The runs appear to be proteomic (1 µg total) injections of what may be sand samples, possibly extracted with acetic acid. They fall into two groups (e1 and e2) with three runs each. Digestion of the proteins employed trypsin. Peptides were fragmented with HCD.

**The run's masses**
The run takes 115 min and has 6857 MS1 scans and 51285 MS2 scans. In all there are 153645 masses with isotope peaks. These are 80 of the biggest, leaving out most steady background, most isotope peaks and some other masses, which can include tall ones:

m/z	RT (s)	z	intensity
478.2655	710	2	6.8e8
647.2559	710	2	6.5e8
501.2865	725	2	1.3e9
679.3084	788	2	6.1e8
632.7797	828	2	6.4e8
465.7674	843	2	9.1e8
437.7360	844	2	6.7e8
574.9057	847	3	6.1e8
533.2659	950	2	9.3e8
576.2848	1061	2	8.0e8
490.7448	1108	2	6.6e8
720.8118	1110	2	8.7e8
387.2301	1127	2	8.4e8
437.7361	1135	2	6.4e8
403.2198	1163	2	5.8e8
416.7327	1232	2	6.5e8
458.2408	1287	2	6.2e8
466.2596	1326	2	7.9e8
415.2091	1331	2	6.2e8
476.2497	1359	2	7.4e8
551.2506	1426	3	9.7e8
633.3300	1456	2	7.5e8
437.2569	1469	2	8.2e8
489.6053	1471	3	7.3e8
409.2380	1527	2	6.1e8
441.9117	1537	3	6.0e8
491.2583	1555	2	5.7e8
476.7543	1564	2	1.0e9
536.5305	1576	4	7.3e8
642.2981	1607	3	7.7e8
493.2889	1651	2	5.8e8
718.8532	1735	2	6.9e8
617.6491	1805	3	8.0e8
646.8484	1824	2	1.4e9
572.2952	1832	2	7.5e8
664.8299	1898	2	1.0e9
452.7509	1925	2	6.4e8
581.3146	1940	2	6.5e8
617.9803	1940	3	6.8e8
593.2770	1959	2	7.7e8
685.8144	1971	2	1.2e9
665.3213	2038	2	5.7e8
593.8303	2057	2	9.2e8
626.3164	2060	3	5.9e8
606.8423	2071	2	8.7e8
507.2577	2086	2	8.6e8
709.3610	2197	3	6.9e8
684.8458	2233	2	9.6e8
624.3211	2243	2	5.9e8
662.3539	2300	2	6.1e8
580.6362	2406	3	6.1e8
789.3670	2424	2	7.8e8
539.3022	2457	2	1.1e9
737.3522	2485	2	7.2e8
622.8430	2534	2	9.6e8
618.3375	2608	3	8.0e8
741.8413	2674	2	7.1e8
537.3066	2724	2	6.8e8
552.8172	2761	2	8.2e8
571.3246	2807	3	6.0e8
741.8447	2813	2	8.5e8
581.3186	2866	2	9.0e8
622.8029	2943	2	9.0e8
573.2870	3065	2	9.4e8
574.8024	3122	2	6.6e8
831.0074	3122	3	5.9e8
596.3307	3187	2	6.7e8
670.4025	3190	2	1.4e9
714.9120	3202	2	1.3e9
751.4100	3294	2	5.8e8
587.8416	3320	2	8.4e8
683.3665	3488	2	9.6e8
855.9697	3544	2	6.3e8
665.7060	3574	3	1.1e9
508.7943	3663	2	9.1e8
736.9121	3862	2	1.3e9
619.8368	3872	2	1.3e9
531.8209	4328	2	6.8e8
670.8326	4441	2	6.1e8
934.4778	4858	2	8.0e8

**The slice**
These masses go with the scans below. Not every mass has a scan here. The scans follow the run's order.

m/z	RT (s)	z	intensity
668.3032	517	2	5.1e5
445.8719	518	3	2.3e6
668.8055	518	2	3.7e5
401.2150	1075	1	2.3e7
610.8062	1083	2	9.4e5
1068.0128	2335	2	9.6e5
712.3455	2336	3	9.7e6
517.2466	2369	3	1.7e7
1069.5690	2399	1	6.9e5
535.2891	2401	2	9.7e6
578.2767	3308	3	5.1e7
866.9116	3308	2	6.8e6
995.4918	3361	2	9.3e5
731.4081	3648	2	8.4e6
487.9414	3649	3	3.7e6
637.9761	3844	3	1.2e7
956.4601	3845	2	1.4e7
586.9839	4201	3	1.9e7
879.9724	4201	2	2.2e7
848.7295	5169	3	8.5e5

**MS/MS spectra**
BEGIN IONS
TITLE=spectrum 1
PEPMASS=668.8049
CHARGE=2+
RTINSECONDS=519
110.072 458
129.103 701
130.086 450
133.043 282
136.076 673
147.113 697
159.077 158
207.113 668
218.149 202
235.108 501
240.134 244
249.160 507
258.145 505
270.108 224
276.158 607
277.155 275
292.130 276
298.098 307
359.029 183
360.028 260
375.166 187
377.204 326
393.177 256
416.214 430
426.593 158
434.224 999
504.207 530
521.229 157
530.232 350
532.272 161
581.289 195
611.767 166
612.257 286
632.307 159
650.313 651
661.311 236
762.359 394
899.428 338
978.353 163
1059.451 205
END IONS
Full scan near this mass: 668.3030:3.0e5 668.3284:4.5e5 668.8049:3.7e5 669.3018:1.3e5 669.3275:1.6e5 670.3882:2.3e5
Leading candidate: IYC[Carbamidomethyl]HTEAENAK isolated at M+1 - 99%
Peak assignments: immonium H at 110.072, y1-H2O at 129.103, y1-NH3 at 130.086, immonium C(cam) at 133.043, immonium Y at 136.076, y1 at 147.113, y2 at 218.149, a2 at 249.160, b2 at 277.155, y9-H2O^2 at 521.229, y9^2 at 530.232, y5 at 532.272, y10^2 at 611.767, y6 at 661.311, y7 at 762.359, y8 at 899.428, y9 at 1059.451

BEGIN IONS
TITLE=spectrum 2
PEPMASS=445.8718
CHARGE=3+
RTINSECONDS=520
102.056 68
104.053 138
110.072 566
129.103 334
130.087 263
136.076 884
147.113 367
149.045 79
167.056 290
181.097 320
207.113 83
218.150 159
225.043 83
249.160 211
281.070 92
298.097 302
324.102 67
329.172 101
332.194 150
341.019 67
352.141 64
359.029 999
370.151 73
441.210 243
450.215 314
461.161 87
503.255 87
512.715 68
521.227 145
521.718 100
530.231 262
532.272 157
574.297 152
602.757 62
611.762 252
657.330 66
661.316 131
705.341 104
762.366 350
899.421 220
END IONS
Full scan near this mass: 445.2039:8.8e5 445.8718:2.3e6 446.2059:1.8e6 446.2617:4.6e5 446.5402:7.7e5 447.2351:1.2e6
Leading candidate: IYC[Carbamidomethyl]HTEAENAK - 99%
Peak assignments: immonium E at 102.056, immonium H at 110.072, y1-H2O at 129.103, y1-NH3 at 130.087, immonium Y at 136.076, y1 at 147.113, y2 at 218.150, a2 at 249.160, int. C[Carbamidomethyl]H at 298.097, int. YC[Carbamidomethyl] at 324.102, y3 at 332.194, y8-H2O^2 at 441.210, y8^2 at 450.215, int. YC[Carbamidomethyl]H at 461.161, y9-H2O^2 at 521.227, y9-NH3^2 at 521.718, y9^2 at 530.231, y5 at 532.272, y10-H2O^2 at 602.757, y10^2 at 611.762, y6 at 661.316, y7 at 762.366, y8 at 899.421

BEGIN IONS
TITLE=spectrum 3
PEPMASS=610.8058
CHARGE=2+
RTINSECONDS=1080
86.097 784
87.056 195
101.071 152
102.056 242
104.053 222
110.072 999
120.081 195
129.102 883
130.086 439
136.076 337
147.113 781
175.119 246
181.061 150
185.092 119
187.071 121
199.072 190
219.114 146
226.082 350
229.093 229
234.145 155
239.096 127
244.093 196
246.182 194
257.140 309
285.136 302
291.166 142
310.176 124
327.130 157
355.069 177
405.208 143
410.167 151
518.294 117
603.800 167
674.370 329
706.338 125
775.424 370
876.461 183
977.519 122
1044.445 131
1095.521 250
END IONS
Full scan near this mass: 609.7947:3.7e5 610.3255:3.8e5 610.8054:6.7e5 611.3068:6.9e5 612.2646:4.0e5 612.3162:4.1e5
Leading candidate: ENTTTGEELVK - 99%
Peak assignments: immonium L/I at 86.097, immonium N at 87.056, a1 at 102.056, y1-H2O at 129.102, y1-NH3 at 130.086, y1 at 147.113, b2-H2O at 226.082, b2 at 244.093, y2 at 246.182, b3-H2O at 327.130, y6 at 674.370, y7 at 775.424, y8 at 876.461, y9 at 977.519

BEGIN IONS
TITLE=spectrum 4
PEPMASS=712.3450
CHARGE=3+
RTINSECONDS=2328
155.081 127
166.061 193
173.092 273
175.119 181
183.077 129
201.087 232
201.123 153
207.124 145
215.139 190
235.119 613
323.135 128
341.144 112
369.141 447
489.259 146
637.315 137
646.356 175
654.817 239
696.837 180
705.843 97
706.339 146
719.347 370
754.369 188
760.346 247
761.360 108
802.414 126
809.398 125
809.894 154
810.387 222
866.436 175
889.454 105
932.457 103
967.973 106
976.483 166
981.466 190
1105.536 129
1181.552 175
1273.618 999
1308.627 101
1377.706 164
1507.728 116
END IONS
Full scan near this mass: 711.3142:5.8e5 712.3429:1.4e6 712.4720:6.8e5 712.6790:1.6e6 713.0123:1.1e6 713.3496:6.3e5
Leading candidate: EAADLQPHPAESGITEQWR - 99%
Peak assignments: a2 at 173.092, y1 at 175.119, b2-H2O at 183.077, b2 at 201.087, int. PH-CO at 207.124, int. IT at 215.139, int. PH at 235.119, b4-H2O at 369.141, y3 at 489.259, y11^2 at 637.315, y12-H2O^2 at 696.837, y12^2 at 705.843, p-H2O^3 at 706.339, y5 at 719.347, y13^2 at 754.369, y14-H2O^2 at 809.398, y14-H2O^2 isotope at 809.894, y7 at 889.454, y16^2 at 932.457, y17^2 at 967.973, y8 at 976.483, y9 at 1105.536, y11 at 1273.618, y13 at 1507.728

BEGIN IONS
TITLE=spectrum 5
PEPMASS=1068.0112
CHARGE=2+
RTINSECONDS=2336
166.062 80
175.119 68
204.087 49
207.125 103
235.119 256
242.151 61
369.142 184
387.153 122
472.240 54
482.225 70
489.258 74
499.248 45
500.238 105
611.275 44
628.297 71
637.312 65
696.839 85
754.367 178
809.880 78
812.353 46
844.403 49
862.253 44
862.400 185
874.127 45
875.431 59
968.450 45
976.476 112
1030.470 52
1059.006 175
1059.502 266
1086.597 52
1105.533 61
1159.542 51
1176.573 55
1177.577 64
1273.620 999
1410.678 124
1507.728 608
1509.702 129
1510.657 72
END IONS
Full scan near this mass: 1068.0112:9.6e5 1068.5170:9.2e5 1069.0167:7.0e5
Same neutral mass as scan 4, in a different charge state and at about the same time. Recurring here: that scan's y1, y3, y8, y9, y11, y11^2, y13 and y13^2.
Leading candidate: EAADLQPHPAESGITEQWR - 99%
Peak assignments: y1 at 175.119, int. PH-CO at 207.125, int. PH at 235.119, int. LQ at 242.151, b4-H2O at 369.142, b4 at 387.153, y3-NH3 at 472.240, b5-H2O at 482.225, y3 at 489.258, b5 at 500.238, b6-NH3 at 611.275, b6 at 628.297, y11^2 at 637.312, y12-H2O^2 at 696.839, y13^2 at 754.367, y14-NH3^2 at 809.880, b8-H2O at 844.403, b8 at 862.400, y8 at 976.476, p-H2O^2 at 1059.006, p-NH3^2 at 1059.502, y9 at 1105.533, b11 at 1159.542, y10 at 1176.573, y10 isotope at 1177.577, y11 at 1273.620, y12 at 1410.678, y13 at 1507.728

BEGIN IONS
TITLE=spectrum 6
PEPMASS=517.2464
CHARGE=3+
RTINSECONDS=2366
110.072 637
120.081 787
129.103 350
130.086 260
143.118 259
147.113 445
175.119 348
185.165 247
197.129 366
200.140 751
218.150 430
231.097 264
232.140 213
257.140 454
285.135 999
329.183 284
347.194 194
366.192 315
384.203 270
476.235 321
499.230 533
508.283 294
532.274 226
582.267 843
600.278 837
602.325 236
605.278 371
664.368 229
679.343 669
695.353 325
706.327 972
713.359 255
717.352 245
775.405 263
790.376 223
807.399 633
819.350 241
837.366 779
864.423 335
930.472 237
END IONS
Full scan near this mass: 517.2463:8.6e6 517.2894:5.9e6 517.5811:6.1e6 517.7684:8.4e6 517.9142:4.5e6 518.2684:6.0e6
Leading candidate: HFVDTIMTEEEAK - 99%
Peak assignments: immonium H at 110.072, immonium F at 120.081, y1-H2O at 129.103, y1-NH3 at 130.086, y1 at 147.113, y2-H2O at 200.140, y2 at 218.150, int. TE at 231.097, a2 at 257.140, b2 at 285.135, y3-H2O at 329.183, y3 at 347.194, b3-H2O at 366.192, b3 at 384.203, y4 at 476.235, b4 at 499.230, b5-H2O at 582.267, b5 at 600.278, y5 at 605.278, b6-H2O at 695.353, y6 at 706.327, b6 at 713.359, y7-H2O at 819.350, y7 at 837.366

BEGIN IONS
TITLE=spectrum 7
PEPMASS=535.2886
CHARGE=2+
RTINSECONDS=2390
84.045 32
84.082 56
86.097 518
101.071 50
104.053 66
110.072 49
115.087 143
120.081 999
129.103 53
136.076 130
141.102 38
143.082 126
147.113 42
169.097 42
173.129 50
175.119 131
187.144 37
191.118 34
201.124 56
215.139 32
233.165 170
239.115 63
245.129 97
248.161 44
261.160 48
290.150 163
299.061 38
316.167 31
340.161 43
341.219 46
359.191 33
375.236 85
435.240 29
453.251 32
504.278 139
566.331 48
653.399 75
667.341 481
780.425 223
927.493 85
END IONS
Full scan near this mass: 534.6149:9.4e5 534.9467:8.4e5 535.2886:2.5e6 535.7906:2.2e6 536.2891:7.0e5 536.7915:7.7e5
Leading candidate: KVFEYIDR - 90%
Peak assignments: immonium E-H2O at 84.045, immonium K-NH3 at 84.082, immonium L/I at 86.097, immonium F at 120.081, immonium Y at 136.076, y1 at 175.119, b3 at 375.236, b4 at 504.278, b5 at 667.341, b6 at 780.425

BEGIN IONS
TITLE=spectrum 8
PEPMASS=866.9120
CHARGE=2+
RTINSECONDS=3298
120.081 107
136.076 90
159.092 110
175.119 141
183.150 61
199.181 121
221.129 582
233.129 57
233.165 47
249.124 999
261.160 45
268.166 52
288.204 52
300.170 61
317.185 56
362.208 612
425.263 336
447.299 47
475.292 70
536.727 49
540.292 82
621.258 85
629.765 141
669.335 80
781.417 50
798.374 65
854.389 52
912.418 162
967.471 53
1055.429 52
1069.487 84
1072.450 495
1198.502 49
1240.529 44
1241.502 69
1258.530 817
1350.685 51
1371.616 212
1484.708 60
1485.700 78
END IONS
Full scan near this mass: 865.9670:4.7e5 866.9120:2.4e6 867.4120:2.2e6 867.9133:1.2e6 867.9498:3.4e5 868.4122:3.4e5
Leading candidate: TFLIWC[Carbamidomethyl]NEEDHLR - 99%
Peak assignments: immonium F at 120.081, immonium W at 159.092, y1 at 175.119, a2 at 221.129, int. FL-CO at 233.165, b2 at 249.124, int. FL at 261.160, y2 at 288.204, int. IW at 300.170, b3 at 362.208, y3 at 425.263, a4 at 447.299, b4 at 475.292, y8^2 at 536.727, y4 at 540.292, y9-NH3^2 at 621.258, y9^2 at 629.765, y5 at 669.335, y6 at 798.374, y7 at 912.418, y8-NH3 at 1055.429, y8 at 1072.450, y9-H2O at 1240.529, y9-NH3 at 1241.502, y9 at 1258.530, y10 at 1371.616, y11 at 1484.708, y11 isotope at 1485.700

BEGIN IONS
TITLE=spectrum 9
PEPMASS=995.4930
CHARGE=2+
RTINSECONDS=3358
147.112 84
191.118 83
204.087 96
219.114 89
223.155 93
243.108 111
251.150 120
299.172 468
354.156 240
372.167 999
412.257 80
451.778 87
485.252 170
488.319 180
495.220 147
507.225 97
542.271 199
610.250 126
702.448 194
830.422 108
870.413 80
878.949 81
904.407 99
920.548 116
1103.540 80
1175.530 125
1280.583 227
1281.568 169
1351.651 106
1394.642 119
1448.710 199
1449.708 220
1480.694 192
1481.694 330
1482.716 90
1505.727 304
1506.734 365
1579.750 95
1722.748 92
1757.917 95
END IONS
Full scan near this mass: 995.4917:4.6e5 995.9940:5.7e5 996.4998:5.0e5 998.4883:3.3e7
Leading candidate: AYHIGPPLAAESYLNMDK - 90%
Peak assignments: y1 at 147.112, b3-H2O at 354.156, b3 at 372.167, b4 at 485.252, y4 at 507.225, b5 at 542.271, y7 at 870.413, y12 at 1351.651, y13 at 1448.710, y13 isotope at 1449.708, y14 at 1505.727, y14 isotope at 1506.734

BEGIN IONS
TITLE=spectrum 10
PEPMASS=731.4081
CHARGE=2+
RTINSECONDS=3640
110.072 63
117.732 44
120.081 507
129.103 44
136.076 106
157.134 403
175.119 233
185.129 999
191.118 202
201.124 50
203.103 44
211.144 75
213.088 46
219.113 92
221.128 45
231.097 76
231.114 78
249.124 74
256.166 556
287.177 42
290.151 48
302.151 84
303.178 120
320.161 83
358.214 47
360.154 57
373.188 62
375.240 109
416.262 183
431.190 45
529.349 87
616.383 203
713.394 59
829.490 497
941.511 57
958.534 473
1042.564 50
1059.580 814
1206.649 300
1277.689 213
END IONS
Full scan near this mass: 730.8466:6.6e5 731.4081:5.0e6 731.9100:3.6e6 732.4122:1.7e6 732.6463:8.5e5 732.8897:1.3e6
Leading candidate: LAAFTEVNSILQR - 99%
Peak assignments: immonium F at 120.081, a2 at 157.134, y1 at 175.119, b2 at 185.129, int. AF-CO at 191.118, int. SI at 201.124, int. TE-CO at 203.103, int. TE-H2O at 213.088, int. AF at 219.113, int. FT-CO at 221.128, int. TE at 231.097, int. FT-H2O at 231.114, int. FT at 249.124, b3 at 256.166, int. AAF at 290.151, int. AFT-H2O at 302.151, y2 at 303.178, int. AFT at 320.161, y3 at 416.262, y4 at 529.349, y5 at 616.383, y6-NH3 at 713.394, y7 at 829.490, y8-NH3 at 941.511, y8 at 958.534, y9-NH3 at 1042.564, y9 at 1059.580, y10 at 1206.649, y11 at 1277.689

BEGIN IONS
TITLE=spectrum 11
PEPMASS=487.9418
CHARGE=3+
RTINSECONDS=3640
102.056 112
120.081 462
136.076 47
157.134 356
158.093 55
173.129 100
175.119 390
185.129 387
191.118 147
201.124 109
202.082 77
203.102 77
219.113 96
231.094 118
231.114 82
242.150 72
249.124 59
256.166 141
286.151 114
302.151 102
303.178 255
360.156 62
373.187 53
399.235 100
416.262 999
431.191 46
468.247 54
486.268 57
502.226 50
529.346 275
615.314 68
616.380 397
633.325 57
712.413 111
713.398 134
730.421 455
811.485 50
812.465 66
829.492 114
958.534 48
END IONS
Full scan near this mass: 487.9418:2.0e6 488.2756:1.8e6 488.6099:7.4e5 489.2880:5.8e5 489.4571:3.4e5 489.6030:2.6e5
Same neutral mass as scan 10, in a different charge state and at about the same time. Shared peaks include that scan's b3, y1, y2, y3, y4, y5, y7 and y8.
Leading candidate: LAAFTEVNSILQR - 99%
Peak assignments: immonium E at 102.056, immonium F at 120.081, a2 at 157.134, y1-NH3 at 158.093, int. SI-CO at 173.129, y1 at 175.119, b2 at 185.129, int. AF-CO at 191.118, int. SI at 201.124, int. NS at 202.082, int. AF at 219.113, int. FT-H2O at 231.114, int. LQ at 242.150, int. FT at 249.124, b3 at 256.166, y2-NH3 at 286.151, y2 at 303.178, y3-NH3 at 399.235, y3 at 416.262, b5-H2O at 486.268, y4 at 529.346, b6-H2O at 615.314, y5 at 616.380, b6 at 633.325, y6-H2O at 712.413, y6-NH3 at 713.398, y6 at 730.421, y7-H2O at 811.485, y7-NH3 at 812.465, y7 at 829.492, y8 at 958.534

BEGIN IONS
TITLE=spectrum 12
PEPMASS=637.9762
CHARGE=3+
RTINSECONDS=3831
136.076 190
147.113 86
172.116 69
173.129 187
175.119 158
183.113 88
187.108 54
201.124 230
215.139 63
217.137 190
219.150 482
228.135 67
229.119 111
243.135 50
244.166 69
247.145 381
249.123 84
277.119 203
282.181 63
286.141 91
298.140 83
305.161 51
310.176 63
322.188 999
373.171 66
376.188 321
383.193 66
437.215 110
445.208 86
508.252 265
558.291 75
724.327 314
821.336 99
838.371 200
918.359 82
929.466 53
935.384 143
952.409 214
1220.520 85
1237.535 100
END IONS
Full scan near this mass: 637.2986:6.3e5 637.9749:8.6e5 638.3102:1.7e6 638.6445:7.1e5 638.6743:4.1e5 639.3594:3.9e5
Leading candidate: VFEVSLGDLNNSEADFR - 99%
Peak assignments: int. SL-CO at 173.129, y1 at 175.119, int. SL-H2O at 183.113, int. VS at 187.108, int. SL at 201.124, a2 at 219.150, int. LN at 228.135, int. EV at 229.119, b2 at 247.145, int. FE-CO at 249.123, int. FE at 277.119, int. LGD at 286.141, y2-NH3 at 305.161, y2 at 322.188, int. SLGD at 373.171, b3 at 376.188, y3 at 437.215, y4 at 508.252, y6 at 724.327, y7 at 838.371, y8-NH3 at 935.384, y8 at 952.409, y11-NH3 at 1220.520

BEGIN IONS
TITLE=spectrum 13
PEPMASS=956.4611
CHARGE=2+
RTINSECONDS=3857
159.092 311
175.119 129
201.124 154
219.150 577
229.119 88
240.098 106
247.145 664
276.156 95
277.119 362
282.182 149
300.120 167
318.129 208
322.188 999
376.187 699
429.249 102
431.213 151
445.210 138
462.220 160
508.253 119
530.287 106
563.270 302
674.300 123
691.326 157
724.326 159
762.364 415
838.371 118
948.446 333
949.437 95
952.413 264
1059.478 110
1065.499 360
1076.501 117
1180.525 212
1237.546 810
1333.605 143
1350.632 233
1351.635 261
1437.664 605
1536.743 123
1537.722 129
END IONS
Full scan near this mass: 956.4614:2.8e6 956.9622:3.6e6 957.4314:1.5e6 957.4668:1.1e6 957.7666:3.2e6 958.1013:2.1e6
Same neutral mass as scan 12, at another charge and at about the same time. Shared peaks include that scan's b2, b3, y1, y2, y4, y6, y7 and y8.
Leading candidate: VFEVSLGDLNNSEADFR - 99%
Peak assignments: y1 at 175.119, int. SL at 201.124, a2 at 219.150, int. EV at 229.119, b2 at 247.145, int. FE at 277.119, y2 at 322.188, b3 at 376.187, y4 at 508.253, y6 at 724.326, y7 at 838.371, y8 at 952.413, y9 at 1065.499, y10 at 1180.525, y11 at 1237.546, y12-NH3 at 1333.605, y12 at 1350.632, y12 isotope at 1351.635, y13 at 1437.664, y14 at 1536.743
Looks chimeric with: TSELVYNQESEWAEQQWAQTGEEK, 3+, precursor 957.43. Ions: y2 at 276.156, b3 at 318.129, b4 at 431.213, y4 at 462.220, y5 at 563.270, y6 at 691.326, y7 at 762.364, y8 at 948.446, y9 at 1076.501

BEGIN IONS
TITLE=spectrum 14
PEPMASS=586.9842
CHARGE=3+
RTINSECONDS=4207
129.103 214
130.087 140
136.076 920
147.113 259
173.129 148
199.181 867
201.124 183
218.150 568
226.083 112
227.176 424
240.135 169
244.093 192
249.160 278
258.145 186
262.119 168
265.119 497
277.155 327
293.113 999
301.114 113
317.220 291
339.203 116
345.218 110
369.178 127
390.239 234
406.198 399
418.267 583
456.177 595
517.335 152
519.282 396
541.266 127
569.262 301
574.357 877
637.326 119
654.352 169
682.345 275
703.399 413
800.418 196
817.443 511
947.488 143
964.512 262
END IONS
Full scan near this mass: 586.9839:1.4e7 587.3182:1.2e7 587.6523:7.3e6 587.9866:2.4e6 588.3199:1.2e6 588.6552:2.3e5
Leading candidate: LIYEYLFNEGVTVAK - 99%
Peak assignments: y1-H2O at 129.103, y1-NH3 at 130.087, immonium Y at 136.076, y1 at 147.113, a2 at 199.181, y2-NH3 at 201.124, y2 at 218.150, int. NE-H2O at 226.083, b2 at 227.176, int. GVT-H2O at 240.135, int. NE at 244.093, int. IY-CO at 249.160, int. GVT at 258.145, int. FN at 262.119, int. YE-CO at 265.119, int. IY at 277.155, int. YE at 293.113, int. NEG at 301.114, y3 at 317.220, b3 at 390.239, int. IYE at 406.198, y4 at 418.267, int. YEY at 456.177, y5 at 517.335, b4 at 519.282, int. IYEY at 569.262, y6 at 574.357, a5 at 654.352, b5 at 682.345, y7 at 703.399, y8-NH3 at 800.418, y8 at 817.443, y9-NH3 at 947.488, y9 at 964.512

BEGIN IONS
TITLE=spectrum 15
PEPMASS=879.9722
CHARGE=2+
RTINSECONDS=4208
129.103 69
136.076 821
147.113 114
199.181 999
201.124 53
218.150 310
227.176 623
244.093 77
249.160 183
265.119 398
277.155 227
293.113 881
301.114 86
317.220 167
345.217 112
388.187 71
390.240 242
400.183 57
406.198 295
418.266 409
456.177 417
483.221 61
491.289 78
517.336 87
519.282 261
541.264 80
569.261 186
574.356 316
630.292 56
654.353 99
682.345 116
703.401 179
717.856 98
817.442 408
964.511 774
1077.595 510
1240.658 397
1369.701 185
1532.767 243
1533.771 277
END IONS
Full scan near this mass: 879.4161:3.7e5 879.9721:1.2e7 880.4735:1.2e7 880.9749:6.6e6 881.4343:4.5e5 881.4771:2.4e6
The same neutral mass as scan 14, in a different charge state and at about the same time. The peaks in common include that scan's y2, y3, y4, y5, y6, y7, y8 and y9.
Leading candidate: LIYEYLFNEGVTVAK - 99%
Peak assignments: y1-H2O at 129.103, immonium Y at 136.076, y1 at 147.113, a2 at 199.181, y2-NH3 at 201.124, y2 at 218.150, b2 at 227.176, int. NE at 244.093, int. IY-CO at 249.160, int. YE-CO at 265.119, int. IY at 277.155, int. YE at 293.113, int. NEG at 301.114, y3 at 317.220, int. IYE-H2O at 388.187, b3 at 390.240, int. NEGV at 400.183, int. IYE at 406.198, y4 at 418.266, int. YEY at 456.177, a4 at 491.289, y5 at 517.336, b4 at 519.282, int. IYEY at 569.261, y6 at 574.356, a5 at 654.353, b5 at 682.345, y7 at 703.401, y8 at 817.442, y9 at 964.511, y10 at 1077.595, y11 at 1240.658, y12 at 1369.701, y13 at 1532.767, y13 isotope at 1533.771

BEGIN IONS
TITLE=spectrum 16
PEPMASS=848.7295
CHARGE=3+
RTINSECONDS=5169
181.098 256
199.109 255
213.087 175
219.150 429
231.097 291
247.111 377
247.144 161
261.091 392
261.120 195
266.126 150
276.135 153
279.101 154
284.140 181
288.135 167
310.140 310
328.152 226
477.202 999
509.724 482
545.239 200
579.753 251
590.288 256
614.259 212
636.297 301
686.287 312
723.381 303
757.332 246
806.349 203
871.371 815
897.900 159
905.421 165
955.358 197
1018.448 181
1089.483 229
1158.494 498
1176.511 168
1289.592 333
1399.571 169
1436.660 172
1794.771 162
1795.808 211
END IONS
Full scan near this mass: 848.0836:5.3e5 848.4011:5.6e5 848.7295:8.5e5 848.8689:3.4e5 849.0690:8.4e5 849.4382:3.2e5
Leading candidate: unidentified

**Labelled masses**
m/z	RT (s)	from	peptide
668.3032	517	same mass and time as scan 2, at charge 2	IYC[Carbamidomethyl]HTEAENAK
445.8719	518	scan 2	IYC[Carbamidomethyl]HTEAENAK
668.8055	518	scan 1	IYC[Carbamidomethyl]HTEAENAK isolated at M+1
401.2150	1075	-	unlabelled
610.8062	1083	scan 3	ENTTTGEELVK
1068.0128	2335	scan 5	EAADLQPHPAESGITEQWR
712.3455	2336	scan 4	EAADLQPHPAESGITEQWR
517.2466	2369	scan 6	HFVDTIMTEEEAK
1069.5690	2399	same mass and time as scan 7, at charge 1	KVFEYIDR
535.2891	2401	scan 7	KVFEYIDR
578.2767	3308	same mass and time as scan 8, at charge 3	TFLIWC[Carbamidomethyl]NEEDHLR
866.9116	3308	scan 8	TFLIWC[Carbamidomethyl]NEEDHLR
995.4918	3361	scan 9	AYHIGPPLAAESYLNMDK
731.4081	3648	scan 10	LAAFTEVNSILQR
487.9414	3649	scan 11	LAAFTEVNSILQR
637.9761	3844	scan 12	VFEVSLGDLNNSEADFR
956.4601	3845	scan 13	VFEVSLGDLNNSEADFR
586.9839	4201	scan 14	LIYEYLFNEGVTVAK
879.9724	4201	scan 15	LIYEYLFNEGVTVAK
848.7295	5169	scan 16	unlabelled